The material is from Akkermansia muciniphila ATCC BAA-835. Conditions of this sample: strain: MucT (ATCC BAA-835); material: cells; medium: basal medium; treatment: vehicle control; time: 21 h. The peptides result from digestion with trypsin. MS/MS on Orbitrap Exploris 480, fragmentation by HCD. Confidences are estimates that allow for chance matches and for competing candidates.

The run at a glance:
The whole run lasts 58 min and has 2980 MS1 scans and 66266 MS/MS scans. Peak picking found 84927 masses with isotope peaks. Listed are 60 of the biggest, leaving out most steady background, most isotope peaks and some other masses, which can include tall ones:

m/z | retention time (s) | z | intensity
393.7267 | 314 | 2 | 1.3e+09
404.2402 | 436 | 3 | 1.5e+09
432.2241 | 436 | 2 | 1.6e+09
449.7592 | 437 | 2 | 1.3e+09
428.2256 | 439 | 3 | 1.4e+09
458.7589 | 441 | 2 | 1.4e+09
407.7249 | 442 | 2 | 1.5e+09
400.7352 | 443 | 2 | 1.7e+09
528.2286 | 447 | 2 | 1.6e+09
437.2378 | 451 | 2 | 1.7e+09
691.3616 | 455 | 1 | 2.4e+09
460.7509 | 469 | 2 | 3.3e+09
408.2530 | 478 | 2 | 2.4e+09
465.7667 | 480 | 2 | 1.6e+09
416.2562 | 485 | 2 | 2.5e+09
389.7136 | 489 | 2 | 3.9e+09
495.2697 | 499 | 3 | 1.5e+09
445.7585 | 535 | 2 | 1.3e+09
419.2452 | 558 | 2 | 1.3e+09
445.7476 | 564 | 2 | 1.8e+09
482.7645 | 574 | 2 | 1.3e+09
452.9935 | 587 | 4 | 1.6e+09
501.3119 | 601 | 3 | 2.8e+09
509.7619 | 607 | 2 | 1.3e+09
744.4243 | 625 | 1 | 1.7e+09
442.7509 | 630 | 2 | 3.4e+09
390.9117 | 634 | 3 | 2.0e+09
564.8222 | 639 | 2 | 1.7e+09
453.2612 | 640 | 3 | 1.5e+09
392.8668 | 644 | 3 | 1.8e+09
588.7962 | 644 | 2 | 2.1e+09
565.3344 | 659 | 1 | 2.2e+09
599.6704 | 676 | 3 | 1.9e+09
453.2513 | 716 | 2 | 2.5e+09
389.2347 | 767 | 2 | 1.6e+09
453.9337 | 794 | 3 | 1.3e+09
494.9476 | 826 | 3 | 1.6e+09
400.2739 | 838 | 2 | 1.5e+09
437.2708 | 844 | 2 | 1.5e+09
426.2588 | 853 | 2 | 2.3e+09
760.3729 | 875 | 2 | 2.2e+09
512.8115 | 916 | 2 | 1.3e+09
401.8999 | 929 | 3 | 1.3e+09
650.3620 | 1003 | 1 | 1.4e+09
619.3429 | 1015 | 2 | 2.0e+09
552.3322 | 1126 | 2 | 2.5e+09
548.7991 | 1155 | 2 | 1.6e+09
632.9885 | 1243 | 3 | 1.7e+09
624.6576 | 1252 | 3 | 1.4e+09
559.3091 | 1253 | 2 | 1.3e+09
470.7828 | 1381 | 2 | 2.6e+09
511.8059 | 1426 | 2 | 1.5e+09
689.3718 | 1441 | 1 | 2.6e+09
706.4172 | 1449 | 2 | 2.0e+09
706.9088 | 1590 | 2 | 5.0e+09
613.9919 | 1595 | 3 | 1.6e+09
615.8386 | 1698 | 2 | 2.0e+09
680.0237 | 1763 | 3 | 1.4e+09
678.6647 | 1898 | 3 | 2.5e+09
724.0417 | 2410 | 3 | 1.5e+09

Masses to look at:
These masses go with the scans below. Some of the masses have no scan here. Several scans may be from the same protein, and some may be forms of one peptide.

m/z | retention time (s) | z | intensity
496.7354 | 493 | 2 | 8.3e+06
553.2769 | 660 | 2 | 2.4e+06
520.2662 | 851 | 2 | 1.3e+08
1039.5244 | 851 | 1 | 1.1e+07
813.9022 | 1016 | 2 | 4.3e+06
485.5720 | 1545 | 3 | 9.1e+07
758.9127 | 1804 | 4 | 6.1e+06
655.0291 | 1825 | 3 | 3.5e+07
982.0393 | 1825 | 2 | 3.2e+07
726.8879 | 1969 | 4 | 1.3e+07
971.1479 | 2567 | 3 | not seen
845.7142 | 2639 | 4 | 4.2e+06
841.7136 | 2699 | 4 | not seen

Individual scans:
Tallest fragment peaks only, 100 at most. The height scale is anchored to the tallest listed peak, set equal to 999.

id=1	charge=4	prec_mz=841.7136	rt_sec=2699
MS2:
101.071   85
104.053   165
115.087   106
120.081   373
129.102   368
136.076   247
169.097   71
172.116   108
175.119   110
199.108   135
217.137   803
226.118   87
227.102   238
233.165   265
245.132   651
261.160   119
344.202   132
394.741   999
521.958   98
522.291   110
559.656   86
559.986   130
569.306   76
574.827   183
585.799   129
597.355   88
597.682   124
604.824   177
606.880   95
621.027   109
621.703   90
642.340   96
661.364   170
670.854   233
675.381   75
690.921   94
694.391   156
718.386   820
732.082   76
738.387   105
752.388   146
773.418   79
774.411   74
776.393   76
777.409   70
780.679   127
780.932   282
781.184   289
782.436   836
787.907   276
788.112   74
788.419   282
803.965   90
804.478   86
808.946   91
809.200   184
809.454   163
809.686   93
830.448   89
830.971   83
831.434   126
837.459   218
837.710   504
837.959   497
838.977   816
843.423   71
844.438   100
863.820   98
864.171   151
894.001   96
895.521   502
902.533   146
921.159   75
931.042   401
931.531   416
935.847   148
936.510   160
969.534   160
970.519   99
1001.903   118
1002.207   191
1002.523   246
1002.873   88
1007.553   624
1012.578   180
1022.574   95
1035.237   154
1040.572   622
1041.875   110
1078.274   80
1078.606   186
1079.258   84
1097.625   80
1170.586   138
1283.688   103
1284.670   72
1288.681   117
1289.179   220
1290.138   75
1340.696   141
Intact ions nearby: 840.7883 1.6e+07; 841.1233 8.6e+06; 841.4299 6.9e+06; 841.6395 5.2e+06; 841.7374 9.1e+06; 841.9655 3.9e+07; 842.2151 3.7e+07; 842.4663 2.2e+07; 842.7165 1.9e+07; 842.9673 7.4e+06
Ion assignments: y1 at 175.119 | y7++ at 394.741 | y10++ at 569.306 | y11++ at 604.824 | y12++ at 661.364 | y13++ at 718.386 | y14++ at 782.436 | y14+++ at 521.958 | y15++ at 838.977 | y15+++ at 559.656 | y16++ at 895.521 | y16+++ at 597.355 | y17++ at 931.042 | y17+++ at 621.027 | y18++ at 1012.578 | y18+++ at 675.381 | y19+++ at 694.391 | y20++ at 1097.625 | y20+++ at 732.082 | y22+++ at 788.112 | y24+++ at 863.820 | y26+++ at 935.847 | y27+++ at 969.534 | y28+++ at 1007.553 | y29+++ at 1040.572 | y29++++ at 780.679 | y30+++ at 1078.274 | b2 at 245.132 | b3 at 344.202 | b11 at 1170.586 | b11++ at 585.799 | b12 at 1283.688 | b12++ at 642.340 | b13 at 1340.696 | b13++ at 670.854 | b14++ at 752.388 | b15++ at 787.907 | b16++ at 844.438 | b20++ at 1078.606 | b24++ at 1288.681 | y14-H2O++ at 773.418 | a2 at 217.137 | parent-NH3++++ at 837.459 | internal AP at 169.097 | imm(M) at 104.053 | imm(Y) at 136.076 | y14+++ 13C at 522.291 | y15+++ 13C at 559.986 | y29++++ 13C at 780.932 | y29++++ 13C2 at 781.184 | parent-NH3++++ 13C at 837.710 | parent-NH3++++ 13C2 at 837.959 | b24++ 13C at 1289.179
Likeliest peptide: MLVNTTDRAPALGYAILKNLAYADGLRVSTR, probability 99%

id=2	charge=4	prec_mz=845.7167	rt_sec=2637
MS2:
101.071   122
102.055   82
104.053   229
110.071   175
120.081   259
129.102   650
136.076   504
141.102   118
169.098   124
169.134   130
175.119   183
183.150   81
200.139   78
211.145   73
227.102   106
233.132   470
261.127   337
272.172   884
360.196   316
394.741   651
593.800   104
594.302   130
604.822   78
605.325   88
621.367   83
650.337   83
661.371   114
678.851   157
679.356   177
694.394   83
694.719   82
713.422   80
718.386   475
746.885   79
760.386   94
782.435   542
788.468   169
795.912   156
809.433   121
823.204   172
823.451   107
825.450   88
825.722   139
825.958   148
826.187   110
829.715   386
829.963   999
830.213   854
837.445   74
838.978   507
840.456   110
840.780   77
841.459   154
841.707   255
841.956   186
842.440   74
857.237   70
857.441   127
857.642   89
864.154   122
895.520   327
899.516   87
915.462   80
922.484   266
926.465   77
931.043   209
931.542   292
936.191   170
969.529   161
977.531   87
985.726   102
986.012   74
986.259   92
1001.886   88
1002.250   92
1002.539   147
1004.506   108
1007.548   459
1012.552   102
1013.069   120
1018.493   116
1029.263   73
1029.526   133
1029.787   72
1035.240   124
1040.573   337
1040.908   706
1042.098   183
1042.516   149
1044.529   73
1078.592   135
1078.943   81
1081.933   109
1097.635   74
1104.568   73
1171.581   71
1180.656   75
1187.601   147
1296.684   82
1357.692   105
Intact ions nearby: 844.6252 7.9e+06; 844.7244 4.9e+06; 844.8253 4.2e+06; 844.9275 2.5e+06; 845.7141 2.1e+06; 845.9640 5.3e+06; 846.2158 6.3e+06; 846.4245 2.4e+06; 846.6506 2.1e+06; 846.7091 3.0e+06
Compared with scan 1, this peptide measures about 16.01 Da heavier. Shared peaks include that scan's y15++, y16++, y17++, y19+++, y20++, y27+++, y28+++ and y29+++. Moved by the same mass, divided by the ion's charge: scan 1's b11++ to 593.800, b12++ to 650.337, b13++ to 678.851, b14++ to 760.386, b15++ to 795.912.
Ion assignments: y1 at 175.119 | y7 at 788.468 | y7++ at 394.741 | y11++ at 604.822 | y12++ at 661.371 | y13++ at 718.386 | y14++ at 782.435 | y15++ at 838.978 | y16++ at 895.520 | y17++ at 931.043 | y19+++ at 694.394 | y20++ at 1097.635 | y27+++ at 969.529 | y28+++ at 1007.548 | y29+++ at 1040.573 | b2 at 261.127 | b3 at 360.196 | b9 at 1018.493 | b11++ at 593.800 | b12++ at 650.337 | b13++ at 678.851 | b14++ at 760.386 | b15++ at 795.912 | b24++ at 1296.684 | y15-H2O++ at 829.963 | a2 at 233.132 | parent-CH4SO++++ at 829.715 | parent-NH3++++ at 841.459 | internal AP-CO at 141.102 | internal AP at 169.098 | imm(M) at 104.053 | imm(Y) at 136.076 | b11++ 13C at 594.302 | y11++ 13C at 605.325 | b13++ 13C at 679.356 | parent-NH3++++ 13C at 841.707 | parent-NH3++++ 13C2 at 841.956 | y17++ 13C at 931.542 | y29+++ 13C at 1040.908
Likeliest peptide: M(+15.99)LVNTTDRAPALGYAILKNLAYADGLRVSTR, probability 90%

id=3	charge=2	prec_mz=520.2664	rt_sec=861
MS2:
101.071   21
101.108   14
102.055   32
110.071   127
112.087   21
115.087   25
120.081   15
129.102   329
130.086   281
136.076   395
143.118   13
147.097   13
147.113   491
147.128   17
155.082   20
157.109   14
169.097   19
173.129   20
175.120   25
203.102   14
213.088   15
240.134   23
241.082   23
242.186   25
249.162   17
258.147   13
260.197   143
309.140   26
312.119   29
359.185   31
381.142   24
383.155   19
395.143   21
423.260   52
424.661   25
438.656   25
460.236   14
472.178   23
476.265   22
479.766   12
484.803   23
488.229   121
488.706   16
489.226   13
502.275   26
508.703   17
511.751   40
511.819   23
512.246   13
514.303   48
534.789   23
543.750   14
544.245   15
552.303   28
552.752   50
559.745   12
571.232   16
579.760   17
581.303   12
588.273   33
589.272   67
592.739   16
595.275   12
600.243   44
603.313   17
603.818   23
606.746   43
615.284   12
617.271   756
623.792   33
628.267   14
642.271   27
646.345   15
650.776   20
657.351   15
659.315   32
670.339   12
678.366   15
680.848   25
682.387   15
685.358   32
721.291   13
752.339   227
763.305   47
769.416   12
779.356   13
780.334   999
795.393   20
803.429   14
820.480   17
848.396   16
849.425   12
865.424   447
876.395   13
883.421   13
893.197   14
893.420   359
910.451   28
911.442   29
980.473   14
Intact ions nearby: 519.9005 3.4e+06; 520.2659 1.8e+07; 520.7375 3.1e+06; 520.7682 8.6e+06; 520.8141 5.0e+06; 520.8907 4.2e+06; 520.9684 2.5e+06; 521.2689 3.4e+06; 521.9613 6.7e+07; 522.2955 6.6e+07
Ion assignments: y1 at 147.113 | y2 at 260.197 | y3 at 423.260 | y4 at 552.303 | y7 at 883.421 | b3 at 359.185 | b4 at 488.229 | b5 at 617.271 | b5++ at 309.140 | b6 at 780.334 | b7 at 893.420 | y1-H2O at 129.102 | y1-NH3 at 130.086 | y2-H2O at 242.186 | b5-NH3 at 600.243 | b6-NH3 at 763.305 | b7-NH3 at 876.395 | a4 at 460.236 | a5 at 589.272 | a6 at 752.339 | a7 at 865.424 | parent-NH3++ at 511.751 | imm(K) at 101.108 | imm(E) at 102.055 | imm(R-NH3) at 112.087 | imm(Y) at 136.076
Likeliest peptide: RAMEEYIK, probability 99%

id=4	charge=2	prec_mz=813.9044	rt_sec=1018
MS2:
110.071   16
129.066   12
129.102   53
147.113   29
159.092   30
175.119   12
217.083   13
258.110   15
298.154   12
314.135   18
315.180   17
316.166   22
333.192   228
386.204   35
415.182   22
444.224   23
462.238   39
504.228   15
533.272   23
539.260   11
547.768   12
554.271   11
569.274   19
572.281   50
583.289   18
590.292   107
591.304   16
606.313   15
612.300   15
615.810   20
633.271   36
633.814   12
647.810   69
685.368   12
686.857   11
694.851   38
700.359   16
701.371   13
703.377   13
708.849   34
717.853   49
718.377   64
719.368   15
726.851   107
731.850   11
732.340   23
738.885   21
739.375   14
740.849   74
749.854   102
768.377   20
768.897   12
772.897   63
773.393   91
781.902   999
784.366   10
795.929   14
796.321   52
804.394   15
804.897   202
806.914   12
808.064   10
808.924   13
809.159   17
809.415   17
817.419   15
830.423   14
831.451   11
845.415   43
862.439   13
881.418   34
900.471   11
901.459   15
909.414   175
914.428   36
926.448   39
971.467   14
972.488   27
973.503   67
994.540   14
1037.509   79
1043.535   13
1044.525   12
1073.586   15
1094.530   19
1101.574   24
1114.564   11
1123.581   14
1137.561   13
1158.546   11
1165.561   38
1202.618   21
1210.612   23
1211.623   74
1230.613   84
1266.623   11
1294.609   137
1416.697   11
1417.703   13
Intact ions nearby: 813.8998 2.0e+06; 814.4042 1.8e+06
Ion assignments: y1 at 147.113 | y2 at 333.192 | y3 at 462.238 | y4 at 533.272 | y5 at 590.292 | y8 at 994.540 | y9 at 1123.581 | b4 at 504.228 | b5 at 633.271 | b6 at 796.321 | b7 at 909.414 | b8 at 1037.509 | b9 at 1094.530 | b9++ at 547.768 | b10 at 1165.561 | b10++ at 583.289 | b11 at 1294.609 | b11++ at 647.810 | b12++ at 740.849 | y1-H2O at 129.102 | y2-H2O at 315.180 | y2-NH3 at 316.166 | y3-H2O at 444.224 | y5-H2O at 572.281 | y12-H2O++ at 726.851 | b7-CH4SO at 845.415 | b9-NH3++ at 539.260 | b10-CH4SO at 1101.574 | b11-CH4SO at 1230.613 | b12-CH4SO at 1416.697 | b12-H2O++ at 731.850 | b12-NH3++ at 732.340 | a7 at 881.418 | a11 at 1266.623 | parent-CH4SO++ at 781.902 | parent-H2O++ at 804.897 | internal GAE at 258.110 | internal KGAE at 386.204 | imm(W) at 159.092 | b12-CH4SO 13C at 1417.703
Likeliest peptide: RAM(+15.99)EEYIKGAEWK, probability 99%

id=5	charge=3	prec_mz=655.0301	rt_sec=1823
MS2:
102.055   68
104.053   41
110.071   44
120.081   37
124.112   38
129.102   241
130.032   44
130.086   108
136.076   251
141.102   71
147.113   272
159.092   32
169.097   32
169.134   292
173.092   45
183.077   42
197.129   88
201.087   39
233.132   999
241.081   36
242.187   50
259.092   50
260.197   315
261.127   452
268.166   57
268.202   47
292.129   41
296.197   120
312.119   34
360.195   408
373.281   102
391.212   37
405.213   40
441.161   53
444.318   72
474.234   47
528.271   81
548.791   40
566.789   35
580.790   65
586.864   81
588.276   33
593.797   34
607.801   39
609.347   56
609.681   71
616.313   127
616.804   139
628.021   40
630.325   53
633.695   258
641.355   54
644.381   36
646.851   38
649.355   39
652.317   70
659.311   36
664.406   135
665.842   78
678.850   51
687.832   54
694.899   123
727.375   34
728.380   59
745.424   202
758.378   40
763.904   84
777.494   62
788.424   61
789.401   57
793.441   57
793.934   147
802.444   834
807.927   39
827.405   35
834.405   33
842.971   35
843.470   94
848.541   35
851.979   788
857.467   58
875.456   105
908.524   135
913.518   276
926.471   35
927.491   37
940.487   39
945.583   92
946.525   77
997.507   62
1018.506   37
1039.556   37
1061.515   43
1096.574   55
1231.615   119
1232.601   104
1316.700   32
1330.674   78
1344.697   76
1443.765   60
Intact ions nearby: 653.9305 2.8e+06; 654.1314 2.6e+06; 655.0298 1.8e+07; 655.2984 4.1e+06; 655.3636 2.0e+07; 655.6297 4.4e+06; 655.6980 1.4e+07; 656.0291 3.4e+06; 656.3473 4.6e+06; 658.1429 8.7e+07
Against scan 2, this peptide measures about 1416.77 Da lighter. Shared peaks include that scan's b2, b3, b9, b11++ and b13++.
Ion assignments: y1 at 147.113 | y2 at 260.197 | y3 at 373.281 | y4 at 444.318 | y6 at 664.406 | y7 at 777.494 | y9 at 945.583 | y11++ at 586.864 | y12++ at 644.381 | y13++ at 694.899 | y14++ at 745.424 | y15++ at 802.444 | y16++ at 851.979 | y17++ at 908.524 | b2 at 261.127 | b3 at 360.195 | b4 at 474.234 | b9 at 1018.506 | b11++ at 593.797 | b13++ at 678.850 | y1-H2O at 129.102 | y1-NH3 at 130.086 | y2-H2O at 242.187 | y15-H2O++ at 793.441 | y15-NH3++ at 793.934 | y16-H2O++ at 842.971 | y16-NH3++ at 843.470 | b2-CH4SO at 197.129 | b3-CH4SO at 296.197 | b6-NH3 at 659.311 | a2 at 233.132 | parent-CH4SO+++ at 633.695 | parent-NH3+++ at 649.355 | internal AP-CO at 141.102 | internal AP at 169.097 | internal GYA at 292.129 | internal ALGY at 405.213 | imm(M) at 104.053 | imm(Y) at 136.076
Likeliest peptide: M(+15.99)LVNTTDRAPALGYAILK, probability 99%

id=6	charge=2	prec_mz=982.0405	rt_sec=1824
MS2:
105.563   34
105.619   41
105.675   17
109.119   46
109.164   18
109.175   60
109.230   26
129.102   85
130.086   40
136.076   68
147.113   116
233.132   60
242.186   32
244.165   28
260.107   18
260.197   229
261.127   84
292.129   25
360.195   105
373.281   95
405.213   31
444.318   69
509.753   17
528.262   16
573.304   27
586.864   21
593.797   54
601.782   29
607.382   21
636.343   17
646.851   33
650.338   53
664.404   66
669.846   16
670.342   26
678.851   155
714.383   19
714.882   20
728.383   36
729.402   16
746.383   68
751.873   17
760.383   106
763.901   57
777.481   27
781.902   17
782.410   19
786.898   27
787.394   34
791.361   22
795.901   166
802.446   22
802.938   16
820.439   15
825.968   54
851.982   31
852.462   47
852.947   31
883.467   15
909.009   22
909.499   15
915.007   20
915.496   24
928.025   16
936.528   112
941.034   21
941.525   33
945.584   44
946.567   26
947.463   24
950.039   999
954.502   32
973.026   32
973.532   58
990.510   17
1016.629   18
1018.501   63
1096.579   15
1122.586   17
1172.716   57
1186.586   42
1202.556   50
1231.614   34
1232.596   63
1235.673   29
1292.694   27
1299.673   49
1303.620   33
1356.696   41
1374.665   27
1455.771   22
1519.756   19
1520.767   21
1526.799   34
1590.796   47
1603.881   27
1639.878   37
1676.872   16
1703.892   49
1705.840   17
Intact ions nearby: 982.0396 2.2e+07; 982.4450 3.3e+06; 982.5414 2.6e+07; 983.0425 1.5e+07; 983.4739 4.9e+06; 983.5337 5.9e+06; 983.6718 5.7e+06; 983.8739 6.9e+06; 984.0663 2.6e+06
The same neutral mass as scan 5, at another charge and at about the same time. Shared peaks include that scan's y3, y4, y6, y7, y9, y11++, y15++ and y16++.
Ion assignments: y1 at 147.113 | y2 at 260.197 | y3 at 373.281 | y4 at 444.318 | y5 at 607.382 | y6 at 664.404 | y7 at 777.481 | y9 at 945.584 | y11 at 1172.716 | y11++ at 586.864 | y15 at 1603.881 | y15++ at 802.446 | y16++ at 851.982 | b2 at 261.127 | b3 at 360.195 | b7 at 791.361 | b8 at 947.463 | b9 at 1018.501 | b9++ at 509.753 | b11 at 1186.586 | b11++ at 593.797 | b12 at 1299.673 | b12++ at 650.338 | b13 at 1356.696 | b13++ at 678.851 | b14 at 1519.756 | b14++ at 760.383 | b15 at 1590.796 | b15++ at 795.901 | b16 at 1703.892 | y1-H2O at 129.102 | y1-NH3 at 130.086 | y2-H2O at 242.186 | b8-CH4SO at 883.467 | b9-CH4SO at 954.502 | b11-CH4SO at 1122.586 | b12-CH4SO at 1235.673 | b13-CH4SO at 1292.694 | b13-H2O++ at 669.846 | b13-NH3++ at 670.342 | b14-NH3++ at 751.873 | b15-CH4SO at 1526.799 | b15-H2O++ at 786.898 | b15-NH3++ at 787.394 | b16-CH4SO at 1639.878 | a2 at 233.132 | a9 at 990.510 | parent-CH4SO++ at 950.039 | parent-H2O++ at 973.026 | parent-NH3++ at 973.532 | internal GYA at 292.129 | internal ALGY at 405.213 | internal PALGYA at 573.304 | imm(Y) at 136.076 | b14 13C at 1520.767
Likeliest peptide: M(+15.99)LVNTTDRAPALGYAILK, probability 99%

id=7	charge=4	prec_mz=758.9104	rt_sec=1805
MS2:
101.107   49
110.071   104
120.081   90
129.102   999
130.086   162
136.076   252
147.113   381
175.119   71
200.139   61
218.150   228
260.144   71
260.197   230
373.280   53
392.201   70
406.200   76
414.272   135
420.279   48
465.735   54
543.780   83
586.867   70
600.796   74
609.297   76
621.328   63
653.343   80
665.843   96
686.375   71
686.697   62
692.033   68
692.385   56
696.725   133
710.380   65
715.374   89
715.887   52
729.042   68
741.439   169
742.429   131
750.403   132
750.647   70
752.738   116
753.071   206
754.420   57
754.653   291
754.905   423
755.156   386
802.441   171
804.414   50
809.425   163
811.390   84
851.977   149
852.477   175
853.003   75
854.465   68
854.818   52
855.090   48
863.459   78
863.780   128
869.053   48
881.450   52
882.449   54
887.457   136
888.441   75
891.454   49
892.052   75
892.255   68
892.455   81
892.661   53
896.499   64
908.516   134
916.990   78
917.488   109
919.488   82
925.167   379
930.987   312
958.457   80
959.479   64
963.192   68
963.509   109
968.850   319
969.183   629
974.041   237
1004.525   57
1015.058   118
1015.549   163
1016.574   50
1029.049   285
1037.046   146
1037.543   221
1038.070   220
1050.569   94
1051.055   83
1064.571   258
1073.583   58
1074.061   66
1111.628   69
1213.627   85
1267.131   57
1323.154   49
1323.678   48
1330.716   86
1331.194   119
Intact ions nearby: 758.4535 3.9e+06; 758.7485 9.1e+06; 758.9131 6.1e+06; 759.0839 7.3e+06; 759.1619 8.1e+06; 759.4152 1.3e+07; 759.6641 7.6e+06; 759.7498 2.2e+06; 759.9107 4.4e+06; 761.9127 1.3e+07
Against scan 5, the neutral mass is about 1069.54 Da heavier. The peaks in common include that scan's y1, y2, y3, y11++, y15++, y16++ and y17++. Moved by the same mass, divided by the ion's charge: scan 5's b13++ to 1213.627 (b22++ here).
Ion assignments: y1 at 147.113 | y2 at 260.197 | y3 at 373.280 | y11++ at 586.867 | y15++ at 802.441 | y16++ at 851.977 | y17++ at 908.516 | y18++ at 974.041 | y19++ at 1038.070 | y19+++ at 692.385 | y20++ at 1111.628 | y25+++ at 925.167 | y26+++ at 968.850 | b2 at 260.144 | b7 at 811.390 | b7++ at 406.200 | b8 at 958.457 | b9++ at 543.780 | b10++ at 609.297 | b11++ at 665.843 | b12++ at 715.374 | b19+++ at 729.042 | b22++ at 1213.627 | b22+++ at 809.425 | b23+++ at 863.780 | b24+++ at 887.457 | y1-H2O at 129.102 | y1-NH3 at 130.086 | y13-NH3++ at 686.375 | b10-NH3++ at 600.796 | a1 at 101.107 | parent-H2O++++ at 754.420 | parent-NH3++++ at 754.653 | imm(H) at 110.071 | imm(F) at 120.081 | imm(Y) at 136.076 | parent-NH3++++ 13C at 754.905 | parent-NH3++++ 13C2 at 755.156 | y16++ 13C at 852.477 | y26+++ 13C at 969.183
Likeliest peptide: KMSVNNHFKMLVNTTDRAPALGYAILK, probability 99%

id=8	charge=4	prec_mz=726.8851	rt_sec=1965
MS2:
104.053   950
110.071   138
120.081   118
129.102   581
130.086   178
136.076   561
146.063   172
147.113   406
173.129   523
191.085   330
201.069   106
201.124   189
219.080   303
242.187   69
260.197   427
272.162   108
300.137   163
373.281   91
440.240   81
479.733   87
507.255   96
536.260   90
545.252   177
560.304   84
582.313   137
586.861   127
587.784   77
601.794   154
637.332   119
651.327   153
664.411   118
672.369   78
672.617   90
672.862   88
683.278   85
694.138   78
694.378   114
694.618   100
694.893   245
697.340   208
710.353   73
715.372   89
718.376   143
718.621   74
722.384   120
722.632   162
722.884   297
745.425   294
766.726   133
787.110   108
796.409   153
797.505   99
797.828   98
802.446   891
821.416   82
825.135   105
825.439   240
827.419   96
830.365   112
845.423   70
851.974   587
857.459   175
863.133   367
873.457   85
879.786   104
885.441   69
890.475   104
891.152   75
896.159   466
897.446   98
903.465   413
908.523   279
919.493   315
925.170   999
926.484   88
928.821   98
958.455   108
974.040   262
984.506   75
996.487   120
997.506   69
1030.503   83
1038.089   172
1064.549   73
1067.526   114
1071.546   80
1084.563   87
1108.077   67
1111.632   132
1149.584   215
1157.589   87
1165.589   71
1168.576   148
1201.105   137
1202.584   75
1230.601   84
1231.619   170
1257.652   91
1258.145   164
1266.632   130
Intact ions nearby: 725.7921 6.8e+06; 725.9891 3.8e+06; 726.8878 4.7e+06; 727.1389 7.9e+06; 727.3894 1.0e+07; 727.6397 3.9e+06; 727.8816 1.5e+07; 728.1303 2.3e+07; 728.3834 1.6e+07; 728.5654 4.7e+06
Relative to scan 7, this peptide measures about 128.10 Da lighter. The peaks in common include scan 7's y11++, y15++, y16++, y17++, y18++, y19++, y20++ and y25+++. Shifted by that mass, divided by the ion's charge: scan 7's b8 to 830.365 (b7 here), b9++ to 479.733 (b8++ here), b10++ to 545.252 (b9++ here), b11++ to 601.794 (b10++ here), b12++ to 651.327 (b11++ here).
Ion assignments: y1 at 147.113 | y2 at 260.197 | y3 at 373.281 | y6 at 664.411 | y11++ at 586.861 | y13++ at 694.893 | y14++ at 745.425 | y15++ at 802.446 | y16++ at 851.974 | y17++ at 908.523 | y18++ at 974.040 | y19++ at 1038.089 | y20++ at 1111.632 | y21+++ at 787.110 | y23+++ at 863.133 | y24+++ at 896.159 | y24++++ at 672.369 | y25+++ at 925.170 | b2 at 219.080 | b7 at 830.365 | b8 at 958.455 | b8++ at 479.733 | b9++ at 545.252 | b10 at 1202.584 | b10++ at 601.794 | b11++ at 651.327 | b21++ at 1149.584 | b21+++ at 766.726 | b23++ at 1266.632 | y1-H2O at 129.102 | y1-NH3 at 130.086 | y2-H2O at 242.187 | b2-H2O at 201.069 | b3-H2O at 300.137 | a2 at 191.085 | parent-H2O++++ at 722.384 | parent-NH3++++ at 722.632 | imm(M) at 104.053 | imm(H) at 110.071 | imm(F) at 120.081 | imm(Y) at 136.076 | y24++++ 13C at 672.617 | parent-NH3++++ 13C at 722.884
Likeliest peptide: MSVNNHFKMLVNTTDRAPALGYAILK, probability 99%
Looks chimeric with: SIAYTFLYRDPAKTLTAAEVDAAHQR (4+, m/z 727.88): b2 at 201.124 | b3 at 272.162 | y3 at 440.240 | y5 at 582.313 | y6 at 697.340 | y7 at 796.409 | y9 at 996.487 | y10 at 1067.526 | y11 at 1168.576

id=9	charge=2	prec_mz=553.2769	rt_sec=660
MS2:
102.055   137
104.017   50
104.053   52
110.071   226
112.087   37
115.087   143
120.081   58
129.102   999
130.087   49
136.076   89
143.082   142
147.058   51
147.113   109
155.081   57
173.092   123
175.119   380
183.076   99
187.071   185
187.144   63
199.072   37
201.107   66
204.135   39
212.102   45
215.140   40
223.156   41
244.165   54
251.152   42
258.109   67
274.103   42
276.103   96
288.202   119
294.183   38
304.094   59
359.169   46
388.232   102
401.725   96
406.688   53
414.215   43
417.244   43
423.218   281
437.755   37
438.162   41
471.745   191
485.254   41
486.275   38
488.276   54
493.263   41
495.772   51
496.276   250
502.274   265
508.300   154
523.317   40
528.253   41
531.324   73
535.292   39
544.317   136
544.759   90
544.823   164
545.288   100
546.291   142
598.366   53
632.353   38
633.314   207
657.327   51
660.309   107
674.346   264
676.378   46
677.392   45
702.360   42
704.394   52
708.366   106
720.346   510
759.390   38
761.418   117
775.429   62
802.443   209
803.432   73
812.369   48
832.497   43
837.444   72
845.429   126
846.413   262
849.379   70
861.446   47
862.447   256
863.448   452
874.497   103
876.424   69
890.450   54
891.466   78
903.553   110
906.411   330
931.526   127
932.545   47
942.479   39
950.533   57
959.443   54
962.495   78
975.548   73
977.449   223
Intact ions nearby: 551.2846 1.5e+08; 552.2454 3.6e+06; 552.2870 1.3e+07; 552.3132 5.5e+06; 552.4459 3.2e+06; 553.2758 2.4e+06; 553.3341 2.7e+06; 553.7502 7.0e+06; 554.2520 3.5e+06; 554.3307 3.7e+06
Ion assignments: y1 at 147.113 | y2 at 294.183 | y4 at 545.288 | y5 at 660.309 | y6 at 759.390 | y7 at 846.413 | y8 at 977.449 | b7 at 812.369 | b7++ at 406.688 | b8 at 959.443 | y1-H2O at 129.102 | y1-NH3 at 130.087 | y3-NH3 at 414.215 | y4-NH3 at 528.253 | parent-NH3++ at 544.759 | imm(M) at 104.053 | imm(H) at 110.071 | imm(F) at 120.081
Likeliest peptide: KMSVN(+0.98)NHFK, probability 90%

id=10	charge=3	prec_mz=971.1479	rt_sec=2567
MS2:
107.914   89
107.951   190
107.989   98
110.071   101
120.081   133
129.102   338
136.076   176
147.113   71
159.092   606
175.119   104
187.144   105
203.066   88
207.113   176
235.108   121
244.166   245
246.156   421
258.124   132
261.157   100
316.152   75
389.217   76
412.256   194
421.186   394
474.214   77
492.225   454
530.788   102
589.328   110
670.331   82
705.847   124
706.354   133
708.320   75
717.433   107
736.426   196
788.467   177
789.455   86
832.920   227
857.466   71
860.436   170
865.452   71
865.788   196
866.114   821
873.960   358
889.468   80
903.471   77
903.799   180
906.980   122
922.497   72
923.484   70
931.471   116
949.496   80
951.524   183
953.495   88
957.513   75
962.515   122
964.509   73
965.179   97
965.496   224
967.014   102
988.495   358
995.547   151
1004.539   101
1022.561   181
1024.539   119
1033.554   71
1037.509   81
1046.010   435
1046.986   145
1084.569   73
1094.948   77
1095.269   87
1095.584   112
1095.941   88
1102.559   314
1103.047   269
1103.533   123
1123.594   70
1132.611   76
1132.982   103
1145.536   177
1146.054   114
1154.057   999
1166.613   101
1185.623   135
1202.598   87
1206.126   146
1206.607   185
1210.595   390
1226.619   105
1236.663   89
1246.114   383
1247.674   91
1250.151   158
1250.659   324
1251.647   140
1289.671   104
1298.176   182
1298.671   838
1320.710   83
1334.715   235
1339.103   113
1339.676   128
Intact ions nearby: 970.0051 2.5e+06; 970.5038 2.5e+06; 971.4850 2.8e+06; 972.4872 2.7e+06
Ion assignments: y1 at 175.119 | y2 at 246.156 | y9++ at 530.788 | y16++ at 873.960 | y17++ at 931.471 | y18++ at 988.495 | y19++ at 1046.010 | y20++ at 1102.559 | y21++ at 1154.057 | y22++ at 1210.595 | y23++ at 1246.114 | b2 at 235.108 | b3 at 421.186 | b4 at 492.225 | b6 at 708.320 | y16-NH3++ at 865.452 | y21-NH3++ at 1145.536 | b4-H2O at 474.214 | a2 at 207.113 | imm(F) at 120.081 | imm(W) at 159.092
Likeliest peptide: SFWAICIDNDGNMTGIIPFRNGKDAR, probability 90%
Looks chimeric with: SDIPSNEQIRTALDNAYAYAKTVQGGK (3+, m/z 970.83): y1 at 147.113 | b2 at 203.066 | y3 at 261.157 | b3 at 316.152 | y4 at 389.217 | y6 at 589.328 | y8 at 788.467 | y9 at 951.524 | y10 at 1022.561 | y11 at 1185.623

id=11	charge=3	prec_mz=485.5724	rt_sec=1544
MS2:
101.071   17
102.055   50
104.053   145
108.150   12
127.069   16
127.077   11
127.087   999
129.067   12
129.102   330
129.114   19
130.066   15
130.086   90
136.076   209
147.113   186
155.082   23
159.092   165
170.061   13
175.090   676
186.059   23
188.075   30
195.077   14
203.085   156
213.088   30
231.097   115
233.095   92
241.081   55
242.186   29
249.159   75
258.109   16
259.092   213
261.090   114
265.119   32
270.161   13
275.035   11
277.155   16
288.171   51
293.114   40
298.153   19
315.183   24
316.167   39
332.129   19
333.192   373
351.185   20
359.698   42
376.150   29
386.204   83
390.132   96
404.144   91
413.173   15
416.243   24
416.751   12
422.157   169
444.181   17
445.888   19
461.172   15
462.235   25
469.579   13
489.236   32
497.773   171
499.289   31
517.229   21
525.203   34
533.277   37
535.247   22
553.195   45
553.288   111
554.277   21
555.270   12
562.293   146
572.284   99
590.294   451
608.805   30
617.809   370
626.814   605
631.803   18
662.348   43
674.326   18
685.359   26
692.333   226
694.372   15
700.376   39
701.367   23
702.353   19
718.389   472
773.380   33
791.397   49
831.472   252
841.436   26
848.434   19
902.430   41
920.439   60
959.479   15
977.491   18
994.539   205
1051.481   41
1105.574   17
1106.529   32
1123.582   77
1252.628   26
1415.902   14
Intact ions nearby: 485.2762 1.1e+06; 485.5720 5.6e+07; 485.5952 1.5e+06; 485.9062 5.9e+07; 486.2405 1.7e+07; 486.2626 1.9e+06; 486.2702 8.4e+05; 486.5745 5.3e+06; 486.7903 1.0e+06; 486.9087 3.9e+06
Relative to scan 4, the neutral mass is about 172.10 Da lighter. The peaks in common include scan 4's y1, y2, y3, y4, y5, y8 and y9. Moved by the same mass: scan 4's b4 to 332.129 (b3 here), b5 to 461.172 (b4 here).
Ion assignments: y1 at 147.113 | y2 at 333.192 | y3 at 462.235 | y4 at 533.277 | y5 at 590.294 | y6 at 718.389 | y6++ at 359.698 | y7 at 831.472 | y7++ at 416.243 | y8 at 994.539 | y8++ at 497.773 | y9 at 1123.582 | y9++ at 562.293 | y10 at 1252.628 | y10++ at 626.814 | y11++ at 692.333 | b2 at 203.085 | b3 at 332.129 | b4 at 461.172 | y1-H2O at 129.102 | y1-NH3 at 130.086 | y2-H2O at 315.183 | y2-NH3 at 316.167 | y5-H2O at 572.284 | y6-H2O at 700.376 | y6-NH3 at 701.367 | y6-NH3++ at 351.185 | y9-H2O at 1105.574 | y9-H2O++ at 553.288 | y10-H2O++ at 617.809 | a2 at 175.090 | internal GA-CO at 101.071 | internal GA at 129.067 | internal EE-CO at 231.097 | internal ME-CO at 233.095 | internal EE-H2O at 241.081 | internal IK at 242.186 | internal YI-CO at 249.159 | internal GAE at 258.109 | internal EE at 259.092 | internal ME at 261.090 | internal EY-CO at 265.119 | internal YI at 277.155 | internal EY at 293.114 | internal KGAE at 386.204 | internal MEE at 390.132 | internal EEY-H2O at 404.144 | internal EEY at 422.157 | internal MEEY at 553.195 | imm(E) at 102.055 | imm(M) at 104.053 | imm(Y) at 136.076 | imm(W) at 159.092
Likeliest peptide: AMEEYIKGAEWK, probability 99%

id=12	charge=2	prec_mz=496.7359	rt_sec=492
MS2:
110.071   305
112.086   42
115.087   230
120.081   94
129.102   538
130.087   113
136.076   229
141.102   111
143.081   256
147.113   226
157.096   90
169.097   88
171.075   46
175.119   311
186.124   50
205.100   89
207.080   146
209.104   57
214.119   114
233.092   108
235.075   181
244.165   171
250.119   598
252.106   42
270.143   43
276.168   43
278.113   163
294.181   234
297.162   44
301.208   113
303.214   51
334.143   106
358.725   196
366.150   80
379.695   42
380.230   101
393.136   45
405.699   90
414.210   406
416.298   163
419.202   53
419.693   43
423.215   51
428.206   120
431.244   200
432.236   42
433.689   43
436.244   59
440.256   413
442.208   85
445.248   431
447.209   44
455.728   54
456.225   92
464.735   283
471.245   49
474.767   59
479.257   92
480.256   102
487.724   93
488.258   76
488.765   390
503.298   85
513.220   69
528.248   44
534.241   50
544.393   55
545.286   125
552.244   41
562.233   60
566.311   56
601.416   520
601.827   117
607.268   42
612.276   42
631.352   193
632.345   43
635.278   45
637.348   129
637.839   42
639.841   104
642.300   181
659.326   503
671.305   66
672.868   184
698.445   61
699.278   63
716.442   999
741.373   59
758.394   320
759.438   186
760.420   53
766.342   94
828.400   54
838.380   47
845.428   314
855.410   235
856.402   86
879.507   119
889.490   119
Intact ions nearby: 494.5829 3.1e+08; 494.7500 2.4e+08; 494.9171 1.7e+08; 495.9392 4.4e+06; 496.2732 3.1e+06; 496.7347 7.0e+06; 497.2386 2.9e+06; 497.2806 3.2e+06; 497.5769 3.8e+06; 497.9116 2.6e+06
Compared with scan 9, the neutral mass is about 113.08 Da lighter. Shared peaks include that scan's y1, y2 and y4.
Ion assignments: y1 at 147.113 | y2 at 294.181 | y3 at 431.244 | y4 at 545.286 | y5 at 659.326 | y6 at 758.394 | y7 at 845.428 | y7++ at 423.215 | b2 at 235.075 | b3 at 334.143 | b5 at 562.233 | y1-H2O at 129.102 | y1-NH3 at 130.087 | y2-H2O at 276.168 | y3-NH3 at 414.210 | y5-NH3 at 642.300 | y6-NH3 at 741.373 | y7-NH3 at 828.400 | b2-CH4SO at 171.075 | b3-CH4SO at 270.143 | a2 at 207.080 | parent-CH4SO++ at 464.735 | parent-H2O++ at 487.724 | internal NNH at 366.150 | internal NNHF at 513.220 | imm(H) at 110.071 | imm(F) at 120.081
Likeliest peptide: M(+15.99)SVNNHFK, probability 99%

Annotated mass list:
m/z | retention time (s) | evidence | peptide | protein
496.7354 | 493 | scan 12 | M(+15.99)SVNNHFK | Uncharacterized protein (B2UM31)
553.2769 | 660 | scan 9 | KMSVN(+0.98)NHFK | Uncharacterized protein (B2UM31)
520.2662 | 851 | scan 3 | RAMEEYIK | Uncharacterized protein (B2UM31)
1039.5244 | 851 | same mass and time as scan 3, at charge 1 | RAMEEYIK | Uncharacterized protein (B2UM31)
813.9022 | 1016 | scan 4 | RAM(+15.99)EEYIKGAEWK | Uncharacterized protein (B2UM31)
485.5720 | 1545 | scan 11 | AMEEYIKGAEWK | Uncharacterized protein (B2UM31)
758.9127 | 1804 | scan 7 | KMSVNNHFKMLVNTTDRAPALGYAILK | Uncharacterized protein (B2UM31)
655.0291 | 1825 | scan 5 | M(+15.99)LVNTTDRAPALGYAILK | Uncharacterized protein (B2UM31)
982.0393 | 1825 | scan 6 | M(+15.99)LVNTTDRAPALGYAILK | Uncharacterized protein (B2UM31)
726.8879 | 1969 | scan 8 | MSVNNHFKMLVNTTDRAPALGYAILK | Uncharacterized protein (B2UM31)
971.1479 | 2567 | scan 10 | SFWAICIDNDGNMTGIIPFRNGKDAR | Uncharacterized protein (B2UM31)
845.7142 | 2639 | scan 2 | M(+15.99)LVNTTDRAPALGYAILKNLAYADGLRVSTR | Uncharacterized protein (B2UM31)
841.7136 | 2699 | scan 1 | MLVNTTDRAPALGYAILKNLAYADGLRVSTR | Uncharacterized protein (B2UM31)

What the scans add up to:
- Scans 1, 2, 3, 4, 5, 6, 7, 8, 9, 10, 11 and 12: 10 peptides of Uncharacterized protein (Amuc_1656, B2UM31). These scans cover residues 87-99 and 115-180 of its 263 residues.